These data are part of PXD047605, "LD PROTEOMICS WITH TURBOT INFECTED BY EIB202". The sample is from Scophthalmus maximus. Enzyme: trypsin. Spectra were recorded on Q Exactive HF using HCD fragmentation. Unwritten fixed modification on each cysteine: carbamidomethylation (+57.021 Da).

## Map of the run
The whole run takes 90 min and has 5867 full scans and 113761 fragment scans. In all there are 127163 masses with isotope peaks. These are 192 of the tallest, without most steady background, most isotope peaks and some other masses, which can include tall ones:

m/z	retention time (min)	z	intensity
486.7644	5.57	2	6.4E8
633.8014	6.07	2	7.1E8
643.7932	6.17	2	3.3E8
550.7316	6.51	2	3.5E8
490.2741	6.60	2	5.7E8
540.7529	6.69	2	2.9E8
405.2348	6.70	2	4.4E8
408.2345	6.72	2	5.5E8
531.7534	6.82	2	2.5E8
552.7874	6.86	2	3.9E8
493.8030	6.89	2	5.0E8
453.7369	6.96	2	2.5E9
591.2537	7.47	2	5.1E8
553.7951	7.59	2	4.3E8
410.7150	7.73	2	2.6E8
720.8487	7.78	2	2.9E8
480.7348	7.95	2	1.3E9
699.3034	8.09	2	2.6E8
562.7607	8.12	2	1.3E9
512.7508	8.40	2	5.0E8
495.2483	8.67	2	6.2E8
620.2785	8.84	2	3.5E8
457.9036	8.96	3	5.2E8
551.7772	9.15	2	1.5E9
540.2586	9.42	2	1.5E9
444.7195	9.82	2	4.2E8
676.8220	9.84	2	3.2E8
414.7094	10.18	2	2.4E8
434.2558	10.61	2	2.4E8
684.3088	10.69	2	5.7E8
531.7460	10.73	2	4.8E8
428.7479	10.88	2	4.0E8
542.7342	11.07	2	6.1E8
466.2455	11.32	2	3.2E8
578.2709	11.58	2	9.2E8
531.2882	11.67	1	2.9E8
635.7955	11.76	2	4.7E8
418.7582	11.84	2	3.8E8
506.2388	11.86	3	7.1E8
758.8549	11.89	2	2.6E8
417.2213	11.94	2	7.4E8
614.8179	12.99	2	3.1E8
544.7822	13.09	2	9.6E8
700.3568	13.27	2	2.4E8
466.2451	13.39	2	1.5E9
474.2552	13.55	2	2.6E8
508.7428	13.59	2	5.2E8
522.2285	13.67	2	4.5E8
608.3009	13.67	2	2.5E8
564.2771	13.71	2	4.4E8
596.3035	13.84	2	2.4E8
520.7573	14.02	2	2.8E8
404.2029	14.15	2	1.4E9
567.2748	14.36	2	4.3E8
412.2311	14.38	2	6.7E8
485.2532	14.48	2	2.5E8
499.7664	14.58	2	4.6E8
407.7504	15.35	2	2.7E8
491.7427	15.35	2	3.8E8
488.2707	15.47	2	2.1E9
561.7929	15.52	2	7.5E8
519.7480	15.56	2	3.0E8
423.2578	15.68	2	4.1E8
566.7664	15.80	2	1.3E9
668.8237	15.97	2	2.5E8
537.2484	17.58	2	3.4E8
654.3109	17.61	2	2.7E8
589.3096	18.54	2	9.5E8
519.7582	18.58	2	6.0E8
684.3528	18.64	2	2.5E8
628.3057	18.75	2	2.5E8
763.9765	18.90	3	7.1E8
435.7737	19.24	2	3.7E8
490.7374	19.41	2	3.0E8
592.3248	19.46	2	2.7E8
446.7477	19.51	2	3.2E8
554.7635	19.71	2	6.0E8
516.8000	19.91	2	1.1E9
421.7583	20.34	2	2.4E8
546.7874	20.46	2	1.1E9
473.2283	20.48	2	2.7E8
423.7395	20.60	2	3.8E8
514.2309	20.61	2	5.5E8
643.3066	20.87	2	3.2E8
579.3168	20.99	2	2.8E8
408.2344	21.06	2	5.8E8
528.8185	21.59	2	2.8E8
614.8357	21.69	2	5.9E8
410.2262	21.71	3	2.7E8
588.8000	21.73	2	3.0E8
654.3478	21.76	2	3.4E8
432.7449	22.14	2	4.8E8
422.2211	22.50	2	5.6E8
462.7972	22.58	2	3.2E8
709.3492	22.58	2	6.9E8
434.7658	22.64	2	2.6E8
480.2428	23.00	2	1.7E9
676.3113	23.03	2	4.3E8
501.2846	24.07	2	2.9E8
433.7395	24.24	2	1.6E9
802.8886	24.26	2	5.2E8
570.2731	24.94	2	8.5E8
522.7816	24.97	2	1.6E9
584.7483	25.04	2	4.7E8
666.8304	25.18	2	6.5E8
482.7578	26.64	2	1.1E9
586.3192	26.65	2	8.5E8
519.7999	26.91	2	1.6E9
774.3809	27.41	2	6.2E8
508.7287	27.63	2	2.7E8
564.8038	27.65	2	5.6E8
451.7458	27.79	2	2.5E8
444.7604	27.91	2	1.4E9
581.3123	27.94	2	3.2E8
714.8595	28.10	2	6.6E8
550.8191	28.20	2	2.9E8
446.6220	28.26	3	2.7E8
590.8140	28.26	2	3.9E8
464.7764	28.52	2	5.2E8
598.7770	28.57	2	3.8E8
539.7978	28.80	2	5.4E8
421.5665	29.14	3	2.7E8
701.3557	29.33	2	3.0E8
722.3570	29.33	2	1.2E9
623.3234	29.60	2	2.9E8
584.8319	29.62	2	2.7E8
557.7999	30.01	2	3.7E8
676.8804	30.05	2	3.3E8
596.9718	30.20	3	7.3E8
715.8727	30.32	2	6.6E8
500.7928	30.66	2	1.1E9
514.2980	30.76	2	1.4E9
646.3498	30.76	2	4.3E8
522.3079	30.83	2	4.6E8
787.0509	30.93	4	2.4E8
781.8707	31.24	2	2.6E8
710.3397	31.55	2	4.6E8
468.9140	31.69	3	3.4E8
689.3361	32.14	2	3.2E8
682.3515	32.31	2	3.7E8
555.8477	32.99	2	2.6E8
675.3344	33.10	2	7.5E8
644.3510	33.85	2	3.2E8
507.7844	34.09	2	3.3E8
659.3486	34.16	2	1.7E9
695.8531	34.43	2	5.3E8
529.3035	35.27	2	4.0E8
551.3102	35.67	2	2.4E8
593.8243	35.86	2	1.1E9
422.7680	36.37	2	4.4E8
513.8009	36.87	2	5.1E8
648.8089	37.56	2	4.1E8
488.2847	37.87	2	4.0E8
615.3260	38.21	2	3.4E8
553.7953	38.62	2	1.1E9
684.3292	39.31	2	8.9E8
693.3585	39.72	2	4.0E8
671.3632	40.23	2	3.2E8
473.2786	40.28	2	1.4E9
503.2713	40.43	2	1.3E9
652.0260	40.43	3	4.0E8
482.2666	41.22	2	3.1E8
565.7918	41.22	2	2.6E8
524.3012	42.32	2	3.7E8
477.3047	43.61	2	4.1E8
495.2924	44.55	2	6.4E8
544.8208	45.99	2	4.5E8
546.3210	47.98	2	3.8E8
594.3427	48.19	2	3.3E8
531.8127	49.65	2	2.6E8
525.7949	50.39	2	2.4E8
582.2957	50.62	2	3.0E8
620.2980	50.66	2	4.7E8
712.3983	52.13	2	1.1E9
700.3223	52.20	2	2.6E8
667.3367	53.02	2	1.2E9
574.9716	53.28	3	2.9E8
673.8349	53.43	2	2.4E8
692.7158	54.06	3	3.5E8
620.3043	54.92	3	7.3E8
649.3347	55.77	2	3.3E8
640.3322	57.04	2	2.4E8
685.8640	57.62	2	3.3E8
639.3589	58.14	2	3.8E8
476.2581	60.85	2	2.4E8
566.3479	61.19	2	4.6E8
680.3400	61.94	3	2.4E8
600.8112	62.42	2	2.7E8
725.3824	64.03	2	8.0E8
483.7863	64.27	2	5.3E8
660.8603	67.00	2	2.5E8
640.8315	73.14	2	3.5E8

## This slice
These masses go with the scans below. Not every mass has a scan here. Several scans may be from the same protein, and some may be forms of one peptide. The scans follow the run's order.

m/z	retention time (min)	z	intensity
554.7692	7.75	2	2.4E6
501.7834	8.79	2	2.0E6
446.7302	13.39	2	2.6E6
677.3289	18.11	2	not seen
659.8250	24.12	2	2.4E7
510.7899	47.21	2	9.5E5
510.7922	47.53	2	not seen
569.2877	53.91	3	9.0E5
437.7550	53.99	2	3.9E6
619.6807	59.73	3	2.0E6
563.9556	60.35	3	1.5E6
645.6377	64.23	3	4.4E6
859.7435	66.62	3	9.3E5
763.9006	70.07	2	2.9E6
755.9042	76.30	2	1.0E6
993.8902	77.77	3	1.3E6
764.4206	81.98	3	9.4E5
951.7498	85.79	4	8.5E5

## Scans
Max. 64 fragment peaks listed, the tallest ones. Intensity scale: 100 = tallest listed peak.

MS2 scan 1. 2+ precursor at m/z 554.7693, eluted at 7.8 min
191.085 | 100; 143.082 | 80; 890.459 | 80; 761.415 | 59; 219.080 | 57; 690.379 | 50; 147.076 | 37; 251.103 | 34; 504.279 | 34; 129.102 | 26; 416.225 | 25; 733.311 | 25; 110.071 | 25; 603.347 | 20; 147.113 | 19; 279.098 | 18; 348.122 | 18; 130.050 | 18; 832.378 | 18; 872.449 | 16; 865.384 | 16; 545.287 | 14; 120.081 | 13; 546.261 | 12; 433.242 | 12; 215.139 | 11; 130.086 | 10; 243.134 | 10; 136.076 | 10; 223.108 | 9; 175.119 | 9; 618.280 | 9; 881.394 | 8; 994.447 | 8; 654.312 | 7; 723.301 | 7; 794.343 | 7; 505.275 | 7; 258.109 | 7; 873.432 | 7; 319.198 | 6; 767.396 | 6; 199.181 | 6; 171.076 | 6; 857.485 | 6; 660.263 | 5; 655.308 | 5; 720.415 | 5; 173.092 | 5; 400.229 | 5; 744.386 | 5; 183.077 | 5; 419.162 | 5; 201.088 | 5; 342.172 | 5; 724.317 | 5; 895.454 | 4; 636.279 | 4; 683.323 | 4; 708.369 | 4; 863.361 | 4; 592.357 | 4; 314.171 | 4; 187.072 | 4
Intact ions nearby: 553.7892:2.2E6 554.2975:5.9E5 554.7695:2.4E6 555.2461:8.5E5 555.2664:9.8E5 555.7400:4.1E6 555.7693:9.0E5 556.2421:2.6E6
Peak labels:
ion	m/z
y1 +K	147.113
y3 +TA	319.198
y4 +N	433.242
y5 +A	504.279
y6 +V	603.347
y7 +S	690.379
y8 +A	761.415
y9 +E	890.459
b2 +SM	219.080
b3 +E	348.122
b4 +A	419.162
y1-H2O	129.102
y1-NH3	130.086
y8-NH3	744.386
y9-H2O	872.449
y9-NH3	873.432
a2	191.085
precursor-NH3++	546.261
TA internal	173.092
EA-H2O internal	183.077
EA internal	201.088
First choice: SMEASVANTAK (confidence 99%)
Protein: Vitellogenin domain-containing protein (apoba, A0A8D3CAT6)
Likely interfering peptide: DYVDSDPSGR [z=2] - y1 175.119, b2 279.098, y4 416.225, y6 618.280, y7 733.311, y8 832.378

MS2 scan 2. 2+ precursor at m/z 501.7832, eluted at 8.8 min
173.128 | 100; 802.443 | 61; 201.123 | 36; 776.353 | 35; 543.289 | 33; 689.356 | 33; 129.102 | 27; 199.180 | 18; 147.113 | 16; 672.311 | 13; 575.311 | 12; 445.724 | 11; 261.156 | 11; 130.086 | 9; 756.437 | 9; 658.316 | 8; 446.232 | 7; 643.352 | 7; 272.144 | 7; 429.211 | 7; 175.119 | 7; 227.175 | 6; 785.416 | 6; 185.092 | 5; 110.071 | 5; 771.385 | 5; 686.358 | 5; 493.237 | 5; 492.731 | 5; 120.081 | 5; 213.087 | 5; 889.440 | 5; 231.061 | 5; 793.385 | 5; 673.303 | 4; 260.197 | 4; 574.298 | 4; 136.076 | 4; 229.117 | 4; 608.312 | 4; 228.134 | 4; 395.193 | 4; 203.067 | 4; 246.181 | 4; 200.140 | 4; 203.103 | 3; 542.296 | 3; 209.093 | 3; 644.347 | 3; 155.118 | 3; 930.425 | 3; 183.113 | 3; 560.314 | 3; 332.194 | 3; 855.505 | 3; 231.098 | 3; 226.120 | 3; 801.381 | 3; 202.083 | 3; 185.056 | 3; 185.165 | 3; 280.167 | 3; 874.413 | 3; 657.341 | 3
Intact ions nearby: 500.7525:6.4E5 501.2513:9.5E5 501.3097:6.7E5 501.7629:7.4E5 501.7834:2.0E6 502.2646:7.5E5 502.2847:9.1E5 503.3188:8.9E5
Peak labels:
ion	m/z
y1 +K	147.113
y2 +N	261.156
y5 +SNI	575.311
y6 +N	689.356
y7 +I	802.443
b2 +TV	201.123
y1-H2O	129.102
y1-NH3	130.086
y7-NH3	785.416
b2-H2O	183.113
a2	173.128
IN-CO internal	200.140
NS internal	202.083
IN internal	228.134
INSN internal	429.211
First choice: TVINSNINK (confidence 99%)
Protein: Vitellogenin domain-containing protein (apoba, A0A8D3CAT6)
Likely interfering peptide: LLSDQAEAR [z=2] - y1 175.119, b2 227.175, y4 446.232, y5 574.298, y7 776.353, y8 889.440

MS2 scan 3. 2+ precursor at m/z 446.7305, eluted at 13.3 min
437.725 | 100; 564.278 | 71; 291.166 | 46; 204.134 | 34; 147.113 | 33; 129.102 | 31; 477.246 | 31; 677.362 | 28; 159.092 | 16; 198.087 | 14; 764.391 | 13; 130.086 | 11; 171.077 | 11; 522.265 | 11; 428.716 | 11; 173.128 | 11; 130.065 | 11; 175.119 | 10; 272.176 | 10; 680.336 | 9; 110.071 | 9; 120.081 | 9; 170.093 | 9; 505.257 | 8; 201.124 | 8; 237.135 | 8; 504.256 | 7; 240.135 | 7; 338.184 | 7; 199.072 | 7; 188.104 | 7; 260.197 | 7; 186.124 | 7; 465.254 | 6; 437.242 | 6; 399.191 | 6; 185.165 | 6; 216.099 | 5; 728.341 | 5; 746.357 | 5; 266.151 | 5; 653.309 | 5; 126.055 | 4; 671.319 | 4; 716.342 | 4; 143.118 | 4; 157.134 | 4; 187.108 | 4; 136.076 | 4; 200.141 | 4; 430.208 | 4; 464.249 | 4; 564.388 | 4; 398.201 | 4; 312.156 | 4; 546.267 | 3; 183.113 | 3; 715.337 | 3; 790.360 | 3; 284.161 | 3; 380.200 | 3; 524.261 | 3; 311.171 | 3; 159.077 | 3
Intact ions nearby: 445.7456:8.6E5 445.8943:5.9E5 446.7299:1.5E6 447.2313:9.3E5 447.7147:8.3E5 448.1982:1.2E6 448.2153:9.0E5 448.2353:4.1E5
Peak labels:
ion	m/z
y1 +K	147.113
y2 +G	204.134
y3 +S	291.166
y4 +W	477.246
y5 +S	564.278
y6 +L	677.362
y7 +S	764.391
b2 +QS	216.099
y1-H2O	129.102
y1-NH3	130.086
y2-H2O	186.124
y2-NH3	187.108
y5-H2O	546.267
b2-H2O	198.087
b2-NH3	199.072
b3-H2O	311.171
b3-NH3	312.156
b4-H2O	398.201
b4-NH3	399.191
b6-H2O	671.319
b7-H2O	728.341
a2	188.104
precursor-H2O++	437.725
SL-CO internal	173.128
SL-H2O internal	183.113
SL internal	201.124
W immonium	159.092
First choice: QSLSWSGK (confidence 99%)
Protein: Vitellogenin domain-containing protein (apoba, A0A8D3CAT6)

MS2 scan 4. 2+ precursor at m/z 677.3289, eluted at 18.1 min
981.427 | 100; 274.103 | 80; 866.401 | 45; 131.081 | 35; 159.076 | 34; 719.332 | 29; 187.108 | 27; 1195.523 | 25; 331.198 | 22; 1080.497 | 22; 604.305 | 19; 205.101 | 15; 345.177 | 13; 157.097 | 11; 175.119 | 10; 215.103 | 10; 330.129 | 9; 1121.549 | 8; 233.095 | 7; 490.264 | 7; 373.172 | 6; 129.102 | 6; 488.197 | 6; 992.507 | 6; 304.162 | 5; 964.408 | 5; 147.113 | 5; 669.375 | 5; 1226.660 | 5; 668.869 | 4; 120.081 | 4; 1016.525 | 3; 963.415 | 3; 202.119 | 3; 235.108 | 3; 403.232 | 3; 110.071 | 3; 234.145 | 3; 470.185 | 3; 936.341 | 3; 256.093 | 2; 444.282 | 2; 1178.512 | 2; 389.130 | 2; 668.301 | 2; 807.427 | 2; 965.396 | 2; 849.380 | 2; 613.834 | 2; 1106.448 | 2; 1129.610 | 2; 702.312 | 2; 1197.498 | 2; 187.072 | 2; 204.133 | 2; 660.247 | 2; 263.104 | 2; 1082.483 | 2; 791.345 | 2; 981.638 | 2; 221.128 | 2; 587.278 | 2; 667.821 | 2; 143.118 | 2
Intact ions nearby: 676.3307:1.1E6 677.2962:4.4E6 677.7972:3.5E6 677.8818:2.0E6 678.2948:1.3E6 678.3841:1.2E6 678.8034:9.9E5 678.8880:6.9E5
Peak labels:
ion	m/z
y1 +K	147.113
y2 +S	234.145
y3 +P	331.198
y4 +I	444.282
y7 +EYA	807.427
y9 +GQ	992.507
y10 +E	1121.549
b2 +TM	233.095
y1-H2O	129.102
a2	205.101
First choice: TMEGQEYAIPSK (confidence 90%)
Protein: Vitellogenin domain-containing protein (apoba, A0A8D3CAT6)
Likely interfering peptide: SADVDFDNSVER [z=2] - b2 159.076, y1 175.119, b3 274.103, y2 304.162, b4 373.172, y3 403.232, b5 488.197, y4 490.264, y5 604.305, y6 719.332, y7 866.401, y8 981.427, y9 1080.497, y10 1195.523

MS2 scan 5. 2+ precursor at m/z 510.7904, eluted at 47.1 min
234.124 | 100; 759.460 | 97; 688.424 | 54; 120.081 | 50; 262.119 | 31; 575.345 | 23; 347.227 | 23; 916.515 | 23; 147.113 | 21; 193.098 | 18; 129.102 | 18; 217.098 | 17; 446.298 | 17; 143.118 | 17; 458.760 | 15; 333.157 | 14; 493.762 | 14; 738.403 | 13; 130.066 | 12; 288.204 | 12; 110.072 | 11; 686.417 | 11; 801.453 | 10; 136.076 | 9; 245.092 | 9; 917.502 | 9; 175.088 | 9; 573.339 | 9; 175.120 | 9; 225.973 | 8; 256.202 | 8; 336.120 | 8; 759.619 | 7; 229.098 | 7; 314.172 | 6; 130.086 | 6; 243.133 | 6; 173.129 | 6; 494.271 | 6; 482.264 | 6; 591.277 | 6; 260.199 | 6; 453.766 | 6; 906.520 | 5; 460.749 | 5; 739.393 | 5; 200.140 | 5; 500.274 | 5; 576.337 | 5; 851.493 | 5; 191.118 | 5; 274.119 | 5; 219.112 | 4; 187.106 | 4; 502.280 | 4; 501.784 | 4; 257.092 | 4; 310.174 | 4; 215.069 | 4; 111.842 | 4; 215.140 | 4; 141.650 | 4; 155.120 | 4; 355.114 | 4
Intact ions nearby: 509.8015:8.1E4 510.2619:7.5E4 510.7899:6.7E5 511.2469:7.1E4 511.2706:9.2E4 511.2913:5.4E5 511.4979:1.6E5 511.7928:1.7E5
Peak labels:
ion	m/z
y1 +K	147.113
y2 +L	260.199
y3 +S	347.227
y4 +V	446.298
y5 +E	575.345
y6 +L	688.424
y7 +A	759.460
y8 +F	906.520
y8++	453.766
b2 +NF	262.119
b3 +A	333.157
y1-H2O	129.102
y1-NH3	130.086
y4-NH3++	215.140
b2-NH3	245.092
a2	234.124
precursor-H2O++	501.784
precursor-NH3++	502.280
VS internal	187.106
FA-CO internal	191.118
FA internal	219.112
LE internal	243.133
ALE internal	314.172
F immonium	120.081
First choice: NFALEVSLK (confidence 99%)
Protein: Vitellogenin domain-containing protein (apoba, A0A8D3CAT6)

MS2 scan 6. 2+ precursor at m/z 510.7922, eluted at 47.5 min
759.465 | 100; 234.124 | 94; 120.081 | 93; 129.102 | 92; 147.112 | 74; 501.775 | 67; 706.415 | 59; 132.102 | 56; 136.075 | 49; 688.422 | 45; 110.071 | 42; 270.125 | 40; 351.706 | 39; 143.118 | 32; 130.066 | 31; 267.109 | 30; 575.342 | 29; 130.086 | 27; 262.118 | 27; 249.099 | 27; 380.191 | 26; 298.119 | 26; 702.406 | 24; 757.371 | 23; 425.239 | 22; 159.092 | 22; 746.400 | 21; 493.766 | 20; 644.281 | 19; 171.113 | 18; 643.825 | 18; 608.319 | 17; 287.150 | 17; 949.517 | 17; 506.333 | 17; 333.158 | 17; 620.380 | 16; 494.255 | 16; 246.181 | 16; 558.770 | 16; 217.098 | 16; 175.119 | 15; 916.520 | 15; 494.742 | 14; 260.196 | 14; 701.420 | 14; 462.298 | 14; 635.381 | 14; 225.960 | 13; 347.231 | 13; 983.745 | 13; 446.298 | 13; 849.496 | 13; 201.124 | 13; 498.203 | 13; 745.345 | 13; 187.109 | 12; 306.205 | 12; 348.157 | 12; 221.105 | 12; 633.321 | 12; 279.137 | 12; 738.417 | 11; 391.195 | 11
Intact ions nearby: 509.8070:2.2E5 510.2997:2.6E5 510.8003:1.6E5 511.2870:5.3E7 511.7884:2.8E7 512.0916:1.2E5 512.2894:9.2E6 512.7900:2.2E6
Same precursor as scan 5 and at about the same time. Recurring here: that scan's b3, y1, y2, y3, y4, y5, y6 and y7.
Peak labels:
ion	m/z
y1 +K	147.112
y2 +L	260.196
y3 +S	347.231
y4 +V	446.298
y5 +E	575.342
y6 +L	688.422
y7 +A	759.465
b2 +NF	262.118
b3 +A	333.158
y1-H2O	129.102
y1-NH3	130.086
a2	234.124
precursor-H2O++	501.775
F immonium	120.081
First choice: NFALEVSLK (confidence 99%)
Protein: Vitellogenin domain-containing protein (apoba, A0A8D3CAT6)

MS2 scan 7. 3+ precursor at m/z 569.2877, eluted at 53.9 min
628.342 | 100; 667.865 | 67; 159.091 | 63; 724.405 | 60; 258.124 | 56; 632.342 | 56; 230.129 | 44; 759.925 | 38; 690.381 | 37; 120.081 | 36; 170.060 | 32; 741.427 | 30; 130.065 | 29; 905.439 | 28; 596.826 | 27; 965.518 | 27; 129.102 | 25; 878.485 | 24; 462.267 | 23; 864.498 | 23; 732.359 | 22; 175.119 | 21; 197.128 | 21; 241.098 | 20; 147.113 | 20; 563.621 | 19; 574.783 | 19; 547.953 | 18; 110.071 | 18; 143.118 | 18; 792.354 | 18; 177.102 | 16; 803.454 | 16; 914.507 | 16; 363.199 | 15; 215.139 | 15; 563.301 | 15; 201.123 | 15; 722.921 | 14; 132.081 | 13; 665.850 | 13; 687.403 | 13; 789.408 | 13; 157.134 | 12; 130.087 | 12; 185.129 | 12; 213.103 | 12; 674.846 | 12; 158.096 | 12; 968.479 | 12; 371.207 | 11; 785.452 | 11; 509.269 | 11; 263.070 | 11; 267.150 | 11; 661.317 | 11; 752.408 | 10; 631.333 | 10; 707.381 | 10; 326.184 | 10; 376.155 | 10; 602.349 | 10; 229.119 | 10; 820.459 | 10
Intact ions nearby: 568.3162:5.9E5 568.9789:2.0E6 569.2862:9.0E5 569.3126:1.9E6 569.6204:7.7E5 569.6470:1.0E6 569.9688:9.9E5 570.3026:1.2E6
Peak labels:
ion	m/z
y1 +K	147.113
y7	785.452
y8 +E	914.507
y12++	665.850
b2 +M(ox)D	263.070
b3 +L	376.155
b7	792.354
y1-H2O	129.102
y1-NH3	130.087
precursor-CH4SO+++	547.953
precursor-NH3+++	563.621
H immonium	110.071
F immonium	120.081
First choice: M(ox)DLTESVEGHLAFLK (confidence 90%)
Protein: Vitellogenin domain-containing protein (apoba, A0A8D3CAT6)
Likely interfering peptide: WALAAGGLSHLPNLER [z=3] - y1 175.119, b2 258.124, b3 371.207, y5 628.342, y6 741.427, y7 878.485, y8 965.518

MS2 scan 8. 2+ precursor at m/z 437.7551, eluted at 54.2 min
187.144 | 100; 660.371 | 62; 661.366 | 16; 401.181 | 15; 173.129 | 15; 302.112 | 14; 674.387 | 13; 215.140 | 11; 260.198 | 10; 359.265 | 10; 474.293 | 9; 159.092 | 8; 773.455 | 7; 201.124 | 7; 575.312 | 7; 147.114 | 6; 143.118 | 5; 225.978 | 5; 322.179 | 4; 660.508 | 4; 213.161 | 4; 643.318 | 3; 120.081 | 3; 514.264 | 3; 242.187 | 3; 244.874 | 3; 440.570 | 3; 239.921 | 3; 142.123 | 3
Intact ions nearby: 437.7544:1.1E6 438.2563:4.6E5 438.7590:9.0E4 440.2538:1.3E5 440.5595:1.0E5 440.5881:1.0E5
Peak labels:
ion	m/z
y1 +K	147.114
y2 +L	260.198
y3 +V	359.265
y4 +D	474.293
y5 +W	660.371
y6 +L	773.455
b2 +TL	215.140
y2-H2O	242.187
y5-NH3++	322.179
a2	187.144
VL internal	213.161
WD internal	302.112
WDV internal	401.181
LWDV internal	514.264
W immonium	159.092
First choice: TLWDVLK (confidence 99%)
Protein: Vitellogenin domain-containing protein (apoba, A0A8D3CAT6)

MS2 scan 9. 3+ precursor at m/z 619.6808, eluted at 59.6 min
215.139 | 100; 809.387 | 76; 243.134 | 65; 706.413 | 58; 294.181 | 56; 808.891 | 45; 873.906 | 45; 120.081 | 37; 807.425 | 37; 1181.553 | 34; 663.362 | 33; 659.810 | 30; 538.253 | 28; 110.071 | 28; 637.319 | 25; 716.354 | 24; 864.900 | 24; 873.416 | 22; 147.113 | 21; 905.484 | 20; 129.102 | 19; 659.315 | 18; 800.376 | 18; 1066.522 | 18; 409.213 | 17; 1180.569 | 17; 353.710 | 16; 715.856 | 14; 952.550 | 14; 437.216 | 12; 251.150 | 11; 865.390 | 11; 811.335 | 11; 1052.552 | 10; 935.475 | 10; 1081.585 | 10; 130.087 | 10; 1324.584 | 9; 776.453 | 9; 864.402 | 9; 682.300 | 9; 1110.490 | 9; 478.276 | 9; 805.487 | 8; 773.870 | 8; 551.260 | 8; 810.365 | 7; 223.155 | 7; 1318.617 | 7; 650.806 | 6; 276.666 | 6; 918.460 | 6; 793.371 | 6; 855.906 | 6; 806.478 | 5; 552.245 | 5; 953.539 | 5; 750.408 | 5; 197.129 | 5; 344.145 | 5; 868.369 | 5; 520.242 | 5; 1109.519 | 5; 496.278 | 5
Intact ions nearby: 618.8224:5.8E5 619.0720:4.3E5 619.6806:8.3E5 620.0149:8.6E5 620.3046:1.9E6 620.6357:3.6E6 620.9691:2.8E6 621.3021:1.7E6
Peak labels:
ion	m/z
y1 +K	147.113
y2 +F	294.181
y4 +TT	496.278
y6 +PL	706.413
y6++	353.710
y7 +V	805.487
y8 +F	952.550
y9 +E	1081.585
b2 +HI	251.150
b4 +VQ	478.276
b6 +GQ	663.362
b8 +LE	905.484
b9 +F	1052.552
y1-H2O	129.102
y1-NH3	130.087
a2	223.155
H immonium	110.071
F immonium	120.081
First choice: HIVQGQLEFVPLTTFK (confidence 99%)
Protein: Vitellogenin domain-containing protein (apoba, A0A8D3CAT6)
Likely interfering peptide: LEADLHNMQGLVEDFK [z=3] - b2 243.134, y4 538.253, y5 637.319, y6 750.408, y7 807.425, y9 1066.522, y10 1180.569

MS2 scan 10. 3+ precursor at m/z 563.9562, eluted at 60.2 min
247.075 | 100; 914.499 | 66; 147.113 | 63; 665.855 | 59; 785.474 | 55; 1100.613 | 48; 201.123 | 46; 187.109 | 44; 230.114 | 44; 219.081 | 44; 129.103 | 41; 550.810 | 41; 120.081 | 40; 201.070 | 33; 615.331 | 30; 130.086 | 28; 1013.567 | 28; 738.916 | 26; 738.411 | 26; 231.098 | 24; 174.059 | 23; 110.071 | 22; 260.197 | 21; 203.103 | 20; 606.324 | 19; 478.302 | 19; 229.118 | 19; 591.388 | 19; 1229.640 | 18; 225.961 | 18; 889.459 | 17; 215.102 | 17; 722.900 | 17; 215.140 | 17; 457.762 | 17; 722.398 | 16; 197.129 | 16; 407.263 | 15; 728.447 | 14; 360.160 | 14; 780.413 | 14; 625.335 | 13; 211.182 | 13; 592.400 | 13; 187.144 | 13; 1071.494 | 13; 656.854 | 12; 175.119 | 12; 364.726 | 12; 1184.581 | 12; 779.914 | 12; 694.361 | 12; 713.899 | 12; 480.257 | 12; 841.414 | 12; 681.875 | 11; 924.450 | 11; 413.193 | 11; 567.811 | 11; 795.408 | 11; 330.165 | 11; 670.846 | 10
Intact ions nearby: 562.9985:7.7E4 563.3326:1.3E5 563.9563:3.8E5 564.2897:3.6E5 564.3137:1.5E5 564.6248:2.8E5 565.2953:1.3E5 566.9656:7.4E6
Against scan 7, this peptide measures about 15.99 Da lighter. The peaks in common include that scan's y1, y8 and y12++. Shifted by that mass: that scan's b2 to 247.075, b3 to 360.160.
Peak labels:
ion	m/z
y1 +K	147.113
y2 +L	260.197
y3 +F	407.263
y4 +A	478.302
y5 +L	591.388
y6 +H	728.447
y6++	364.726
y7 +G	785.474
y8 +E	914.499
y8++	457.762
y9 +V	1013.567
y10 +S	1100.613
y10++	550.810
y11 +E	1229.640
y11++	615.331
y12++ +T	665.855
y13++ +L	722.398
y14++ +D	779.914
b2 +MD	247.075
b3 +L	360.160
y1-H2O	129.103
y1-NH3	130.086
y11-H2O++	606.324
y12-H2O++	656.854
a2	219.081
SV internal	187.109
LT-CO internal	187.144
LT-H2O internal	197.129
DL-CO internal	201.123
TE-CO internal	203.103
LT internal	215.140
DL internal	229.118
TE internal	231.098
DLT internal	330.165
H immonium	110.071
F immonium	120.081
y13++ isotope	722.900
y14++ isotope	780.413
First choice: MDLTESVEGHLAFLK (confidence 99%)
Protein: Vitellogenin domain-containing protein (apoba, A0A8D3CAT6)

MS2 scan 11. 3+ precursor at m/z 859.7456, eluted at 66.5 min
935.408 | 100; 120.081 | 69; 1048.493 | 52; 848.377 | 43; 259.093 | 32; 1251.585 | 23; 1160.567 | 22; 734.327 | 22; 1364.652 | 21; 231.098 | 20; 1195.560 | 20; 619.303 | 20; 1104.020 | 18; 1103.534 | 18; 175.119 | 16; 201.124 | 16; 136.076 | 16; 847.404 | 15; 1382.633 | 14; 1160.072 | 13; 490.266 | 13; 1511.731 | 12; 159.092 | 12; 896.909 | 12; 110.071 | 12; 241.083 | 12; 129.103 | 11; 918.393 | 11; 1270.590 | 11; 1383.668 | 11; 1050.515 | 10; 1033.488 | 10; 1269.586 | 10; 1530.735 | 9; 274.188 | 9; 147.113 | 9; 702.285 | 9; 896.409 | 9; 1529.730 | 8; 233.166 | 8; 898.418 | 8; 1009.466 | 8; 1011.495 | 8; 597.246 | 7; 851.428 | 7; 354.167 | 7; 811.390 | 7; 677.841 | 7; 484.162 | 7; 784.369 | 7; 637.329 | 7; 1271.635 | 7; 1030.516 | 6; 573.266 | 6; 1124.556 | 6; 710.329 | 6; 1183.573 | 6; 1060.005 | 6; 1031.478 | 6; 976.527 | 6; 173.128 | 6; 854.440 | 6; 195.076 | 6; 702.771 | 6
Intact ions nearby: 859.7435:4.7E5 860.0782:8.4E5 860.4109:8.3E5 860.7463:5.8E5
Peak labels:
ion	m/z
y1 +R	175.119
y2 +V	274.188
y4 +SE	490.266
y5 +E	619.303
y6 +D	734.327
y7 +N	848.377
y8 +S	935.408
y9 +L	1048.493
y10 +F	1195.560
y15++	896.409
y18++ +TLI	1060.005
y19++ +S	1103.534
y20++ +L	1160.072
b2 +EE	259.093
b11	1269.586
b13 +LF	1529.730
y8-NH3	918.393
y9-NH3	1031.478
b2-H2O	241.083
b3-H2O	354.167
b11-H2O	1251.585
b12-H2O	1364.652
b13-H2O	1511.731
a2	231.098
LS-CO internal	173.128
LS internal	201.124
HACD internal	484.162
H immonium	110.071
F immonium	120.081
y15++ isotope	896.909
y20++ isotope	1160.567
b11 isotope	1270.590
b13 isotope	1530.735
First choice: EELSTLIHACDLFLSNDESEVR (confidence 99%)
Protein: Vitellogenin domain-containing protein (apoba, A0A8D3CAT6)

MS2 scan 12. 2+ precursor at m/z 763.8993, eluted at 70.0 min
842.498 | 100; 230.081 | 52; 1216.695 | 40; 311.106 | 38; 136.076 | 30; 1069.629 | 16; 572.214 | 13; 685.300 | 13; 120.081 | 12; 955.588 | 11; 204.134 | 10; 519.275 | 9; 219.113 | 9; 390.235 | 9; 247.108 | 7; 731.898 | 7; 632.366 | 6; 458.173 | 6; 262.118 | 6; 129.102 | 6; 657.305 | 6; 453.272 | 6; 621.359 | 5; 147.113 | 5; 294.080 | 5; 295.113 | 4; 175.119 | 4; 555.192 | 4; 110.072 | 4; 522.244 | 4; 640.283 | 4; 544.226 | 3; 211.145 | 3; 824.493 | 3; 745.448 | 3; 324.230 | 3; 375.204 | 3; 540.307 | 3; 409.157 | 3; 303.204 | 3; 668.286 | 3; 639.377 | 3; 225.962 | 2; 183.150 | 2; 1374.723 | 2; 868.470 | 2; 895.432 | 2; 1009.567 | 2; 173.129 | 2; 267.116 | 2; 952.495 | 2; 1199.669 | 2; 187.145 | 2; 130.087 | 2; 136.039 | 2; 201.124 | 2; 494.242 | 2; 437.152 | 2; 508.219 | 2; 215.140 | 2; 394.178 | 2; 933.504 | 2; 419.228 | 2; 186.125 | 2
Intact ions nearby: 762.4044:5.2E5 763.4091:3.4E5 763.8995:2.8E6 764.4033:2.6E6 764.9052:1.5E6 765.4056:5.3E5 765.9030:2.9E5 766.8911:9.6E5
Peak labels:
ion	m/z
y1 +K	147.113
y2 +G	204.134
y3 +V	303.204
y4 +S	390.235
y5 +E	519.275
y6 +I	632.366
y7 +L	745.448
y8 +P	842.498
y9 +I	955.588
y10 +N	1069.629
y11 +F	1216.695
b2 +YM(ox)	311.106
b3 +F	458.173
b4 +N	572.214
b5 +I	685.300
b7 +PL	895.432
y1-H2O	129.102
y1-NH3	130.087
y2-H2O	186.125
y8-H2O	824.493
y11-NH3	1199.669
b2-CH4SO	247.108
b3-CH4SO	394.178
b4-CH4SO	508.219
b4-NH3	555.192
b5-NH3	668.286
a4	544.226
a5	657.305
precursor-CH4SO++	731.898
IP-CO internal	183.150
IP internal	211.145
FN internal	262.118
M(ox)F-CO internal	267.116
M(ox)F internal	295.113
IPL internal	324.230
FNI internal	375.204
M(ox)FN internal	409.157
PLIE internal	453.272
PLIES internal	540.307
F immonium	120.081
Y immonium	136.076
First choice: YM(ox)FNIPLIESVGK (confidence 99%)
Protein: Vitellogenin domain-containing protein (apoba, A0A8D3CAT6)

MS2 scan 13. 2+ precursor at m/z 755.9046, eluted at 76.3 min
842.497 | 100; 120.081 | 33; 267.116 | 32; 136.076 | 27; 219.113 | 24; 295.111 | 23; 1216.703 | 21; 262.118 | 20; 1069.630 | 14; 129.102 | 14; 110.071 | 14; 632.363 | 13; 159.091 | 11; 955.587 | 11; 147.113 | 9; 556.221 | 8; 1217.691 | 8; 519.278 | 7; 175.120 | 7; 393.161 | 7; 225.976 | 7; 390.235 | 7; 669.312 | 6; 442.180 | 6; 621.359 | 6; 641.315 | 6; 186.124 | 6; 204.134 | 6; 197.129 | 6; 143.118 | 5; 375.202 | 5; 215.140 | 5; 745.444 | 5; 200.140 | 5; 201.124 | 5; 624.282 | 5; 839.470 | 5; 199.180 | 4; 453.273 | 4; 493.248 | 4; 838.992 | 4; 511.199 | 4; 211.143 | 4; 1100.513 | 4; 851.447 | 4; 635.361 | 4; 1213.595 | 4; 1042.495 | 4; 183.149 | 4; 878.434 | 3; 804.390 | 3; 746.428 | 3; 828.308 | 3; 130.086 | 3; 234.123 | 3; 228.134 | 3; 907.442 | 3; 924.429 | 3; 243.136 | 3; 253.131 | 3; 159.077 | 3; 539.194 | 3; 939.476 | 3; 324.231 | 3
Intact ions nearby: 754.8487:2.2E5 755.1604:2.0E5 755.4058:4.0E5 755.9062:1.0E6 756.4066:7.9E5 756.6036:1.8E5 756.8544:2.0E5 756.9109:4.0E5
Relative to scan 12, this peptide measures about 15.99 Da lighter. Recurring here: that scan's y4, y5, y6, y7, y8, y9, y10 and y11. Shifted by that mass: scan 12's b2 to 295.111, b3 to 442.180, b4 to 556.221, b5 to 669.312.
Peak labels:
ion	m/z
y1 +K	147.113
y2 +G	204.134
y4 +SV	390.235
y5 +E	519.278
y6 +I	632.363
y7 +L	745.444
y8 +P	842.497
y9 +I	955.587
y10 +N	1069.630
y11 +F	1216.703
b2 +YM	295.111
b3 +F	442.180
b4 +N	556.221
b5 +I	669.312
y1-H2O	129.102
y1-NH3	130.086
y2-H2O	186.124
b4-NH3	539.194
a2	267.116
a5	641.315
IP-CO internal	183.149
NI-CO internal	200.140
IP internal	211.143
IE-CO internal	215.140
NI internal	228.134
FN-CO internal	234.123
IE internal	243.136
FN internal	262.118
IPL internal	324.231
FNI internal	375.202
MFN internal	393.161
PLIE internal	453.273
F immonium	120.081
Y immonium	136.076
First choice: YMFNIPLIESVGK (confidence 99%)
Protein: Vitellogenin domain-containing protein (apoba, A0A8D3CAT6)

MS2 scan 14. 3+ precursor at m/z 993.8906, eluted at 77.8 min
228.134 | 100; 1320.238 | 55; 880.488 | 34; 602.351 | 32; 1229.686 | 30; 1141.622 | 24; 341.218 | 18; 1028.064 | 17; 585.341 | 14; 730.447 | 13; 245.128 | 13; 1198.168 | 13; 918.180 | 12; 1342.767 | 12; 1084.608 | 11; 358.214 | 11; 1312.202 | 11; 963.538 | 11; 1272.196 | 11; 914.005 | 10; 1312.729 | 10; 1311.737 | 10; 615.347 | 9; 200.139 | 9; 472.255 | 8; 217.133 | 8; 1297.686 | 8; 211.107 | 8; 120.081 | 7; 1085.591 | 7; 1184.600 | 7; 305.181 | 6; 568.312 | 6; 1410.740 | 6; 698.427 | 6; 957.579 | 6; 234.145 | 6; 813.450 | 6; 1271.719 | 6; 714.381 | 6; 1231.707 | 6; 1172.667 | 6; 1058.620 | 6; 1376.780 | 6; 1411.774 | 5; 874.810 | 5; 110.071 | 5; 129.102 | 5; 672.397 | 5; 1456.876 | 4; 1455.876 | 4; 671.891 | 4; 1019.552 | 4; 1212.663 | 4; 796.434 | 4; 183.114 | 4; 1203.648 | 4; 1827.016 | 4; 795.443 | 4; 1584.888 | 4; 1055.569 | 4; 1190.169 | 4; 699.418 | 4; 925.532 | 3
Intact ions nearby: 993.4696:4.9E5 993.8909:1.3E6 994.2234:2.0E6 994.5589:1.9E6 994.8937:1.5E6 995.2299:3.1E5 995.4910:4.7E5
Peak labels:
ion	m/z
y2 +SK	234.145
y3 +A	305.181
y6 +PTV	602.351
y7 +K	730.447
y9 +NI	957.579
y10 +T	1058.620
y11 +N	1172.667
y12 +G	1229.686
y12++	615.347
y13 +I	1342.767
y13++	671.891
y14 +L	1455.876
y15 +E	1584.888
y17 +NQ	1827.016
y17++	914.005
y18++ +V	963.538
y19++ +E	1028.064
y20++ +L	1084.608
y21++ +N	1141.622
y22++ +L	1198.168
y23++ +F	1271.719
y24++ +P	1320.238
y24+++	880.488
y25++ +L	1376.780
y25+++	918.180
b2 +IN	228.134
b3 +L	341.218
b5 +PF	585.341
b6 +L	698.427
y1-H2O	129.102
y12-NH3	1212.663
y19-NH3++	1019.552
b2-NH3	211.107
b5-NH3	568.312
b7-NH3	795.443
a2	200.139
PF-CO internal	217.133
PF internal	245.128
LPF internal	358.214
NLPF internal	472.255
PFLNLE internal	714.381
F immonium	120.081
y13++ isotope	672.397
y14 isotope	1456.876
First choice: INLPFLNLEVNQELIGNTNIKPTVASK (confidence 99%)
Protein: Vitellogenin domain-containing protein (apoba, A0A8D3CAT6)

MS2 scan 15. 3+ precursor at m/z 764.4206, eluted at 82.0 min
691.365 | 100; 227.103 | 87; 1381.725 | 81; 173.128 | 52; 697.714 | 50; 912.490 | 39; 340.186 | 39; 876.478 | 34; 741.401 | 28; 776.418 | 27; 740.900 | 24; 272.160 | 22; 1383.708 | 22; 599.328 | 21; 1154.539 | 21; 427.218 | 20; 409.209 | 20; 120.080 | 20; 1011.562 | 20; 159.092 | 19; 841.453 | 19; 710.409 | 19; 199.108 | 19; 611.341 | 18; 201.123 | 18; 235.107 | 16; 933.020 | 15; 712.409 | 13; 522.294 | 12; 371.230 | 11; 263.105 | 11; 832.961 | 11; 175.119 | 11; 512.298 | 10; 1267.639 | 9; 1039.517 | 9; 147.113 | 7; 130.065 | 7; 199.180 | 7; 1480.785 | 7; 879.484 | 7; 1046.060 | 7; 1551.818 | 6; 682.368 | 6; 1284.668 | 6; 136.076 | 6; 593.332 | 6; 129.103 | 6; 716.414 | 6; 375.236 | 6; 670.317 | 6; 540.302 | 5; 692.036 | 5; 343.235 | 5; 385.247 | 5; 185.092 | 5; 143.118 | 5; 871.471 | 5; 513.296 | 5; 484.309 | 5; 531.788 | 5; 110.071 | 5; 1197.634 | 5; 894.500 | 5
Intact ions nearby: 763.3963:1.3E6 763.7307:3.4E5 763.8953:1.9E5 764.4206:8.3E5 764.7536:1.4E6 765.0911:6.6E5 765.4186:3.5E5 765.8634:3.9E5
Peak labels:
ion	m/z
y1 +R	175.119
y3 +SI	375.236
y4 +H	512.298
y5 +S	599.328
y6 +I	712.409
y7 +E	841.453
y8 +A	912.490
y9 +V	1011.562
y10 +W	1197.634
y11 +S	1284.668
y12 +P	1381.725
y12++	691.365
y13 +V	1480.785
y13++	740.900
y14 +A	1551.818
y14++	776.418
y15++ +I	832.961
y16++ +S	876.478
y17++ +I	933.020
y19++ +PE	1046.060
y19+++	697.714
b2 +SI	201.123
b4 +PE	427.218
b5 +I	540.302
y11-NH3	1267.639
y12-H2O++	682.368
b4-H2O	409.209
b5-H2O	522.294
a2	173.128
PS internal	185.092
PE-CO internal	199.108
PE internal	227.103
SIA internal	272.160
IPE internal	340.186
SIAV internal	371.230
ISIA internal	385.247
PEISIA internal	611.341
PSWVAE internal	670.317
H immonium	110.071
W immonium	159.092
y13++ isotope	741.401
First choice: SIPEISIAVPSWVAEISHSIR (confidence 99%)
Protein: Vitellogenin domain-containing protein (apoba, A0A8D3CAT6)

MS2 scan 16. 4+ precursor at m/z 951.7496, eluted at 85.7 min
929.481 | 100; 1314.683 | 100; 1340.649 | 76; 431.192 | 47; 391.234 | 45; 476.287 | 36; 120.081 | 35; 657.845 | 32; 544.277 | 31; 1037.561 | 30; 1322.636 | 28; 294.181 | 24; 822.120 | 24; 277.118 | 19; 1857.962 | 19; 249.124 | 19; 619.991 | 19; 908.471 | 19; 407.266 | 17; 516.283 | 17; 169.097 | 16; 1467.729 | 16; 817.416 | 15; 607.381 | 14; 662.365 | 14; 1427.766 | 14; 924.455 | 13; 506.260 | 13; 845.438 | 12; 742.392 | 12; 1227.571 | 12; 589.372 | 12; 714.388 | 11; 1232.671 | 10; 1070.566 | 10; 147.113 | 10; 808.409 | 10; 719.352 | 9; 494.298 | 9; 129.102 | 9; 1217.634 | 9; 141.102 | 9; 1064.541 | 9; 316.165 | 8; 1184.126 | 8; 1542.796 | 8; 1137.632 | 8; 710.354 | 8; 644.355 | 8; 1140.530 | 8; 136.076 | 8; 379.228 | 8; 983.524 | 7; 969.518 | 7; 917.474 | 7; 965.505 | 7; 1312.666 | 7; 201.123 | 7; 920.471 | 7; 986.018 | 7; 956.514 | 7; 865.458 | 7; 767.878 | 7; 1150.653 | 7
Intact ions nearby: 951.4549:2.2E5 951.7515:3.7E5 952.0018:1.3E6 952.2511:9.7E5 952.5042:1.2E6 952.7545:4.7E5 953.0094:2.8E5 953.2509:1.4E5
Peak labels:
ion	m/z
y1 +K	147.113
y2 +F	294.181
y3 +P	391.234
y4 +D	506.260
y6 +HV	742.392
y8 +NL	969.518
y9 +T	1070.566
y10 +F	1217.634
y11 +P	1314.683
y11++	657.845
y12 +L	1427.766
y12++	714.388
y13 +D	1542.796
y14++ +F	845.438
y16 +PA	1857.962
y16++	929.481
y16+++	619.991
y17++ +I	986.018
y21++	1184.126
y22++ +P	1232.671
y22+++	822.120
b2 +FE	277.118
b10	1140.530
b11 +S	1227.571
b12 +L	1340.649
b13++ +P	719.352
b14++ +P	767.878
b15++ +V	817.416
b17++ +IS	917.474
y1-H2O	129.102
y16-H2O++	920.471
b12-H2O	1322.636
b13-H2O++	710.354
b15-H2O++	808.409
b17-H2O++	908.471
b18-NH3++	965.505
a2	249.124
PA-CO internal	141.102
PA internal	169.097
LS internal	201.123
PAF internal	316.165
LPPV internal	407.266
PAFD internal	431.192
PPVIS internal	494.298
PAFDL internal	544.277
PPVISI internal	607.381
PNHLSL internal	662.365
F immonium	120.081
First choice: FETSDVPNHLSLPPVISIPAFDLPFTNLHVDPFK (confidence 99%)
Protein: Vitellogenin domain-containing protein (apoba, A0A8D3CAT6)

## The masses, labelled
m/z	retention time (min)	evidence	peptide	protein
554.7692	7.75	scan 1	SMEASVANTAK	apoba
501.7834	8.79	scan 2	TVINSNINK	apoba
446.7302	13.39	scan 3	QSLSWSGK	apoba
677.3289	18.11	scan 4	TMEGQEYAIPSK	apoba
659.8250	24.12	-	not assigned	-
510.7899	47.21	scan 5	NFALEVSLK	apoba
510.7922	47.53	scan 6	NFALEVSLK	apoba
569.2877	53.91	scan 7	M(ox)DLTESVEGHLAFLK	apoba
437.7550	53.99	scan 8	TLWDVLK	apoba
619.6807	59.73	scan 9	HIVQGQLEFVPLTTFK	apoba
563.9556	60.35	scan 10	MDLTESVEGHLAFLK	apoba
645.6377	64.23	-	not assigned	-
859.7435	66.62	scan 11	EELSTLIHACDLFLSNDESEVR	apoba
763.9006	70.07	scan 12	YM(ox)FNIPLIESVGK	apoba
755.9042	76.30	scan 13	YMFNIPLIESVGK	apoba
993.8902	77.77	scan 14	INLPFLNLEVNQELIGNTNIKPTVASK	apoba
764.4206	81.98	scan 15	SIPEISIAVPSWVAEISHSIR	apoba
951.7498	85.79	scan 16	FETSDVPNHLSLPPVISIPAFDLPFTNLHVDPFK	apoba

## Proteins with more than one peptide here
- Scans 1, 2, 3, 4, 5, 6, 7, 8, 9, 10, 11, 12, 13, 14, 15 and 16: 13 peptides of Vitellogenin domain-containing protein (apoba, A0A8D3CAT6). These scans cover residues 3342-3379, 3384-3396, 3455-3463, 3483-3491, 3516-3531, 3562-3606, 3616-3622, 3646-3657, 3666-3686 and 3692-3725 of its 4376 residues.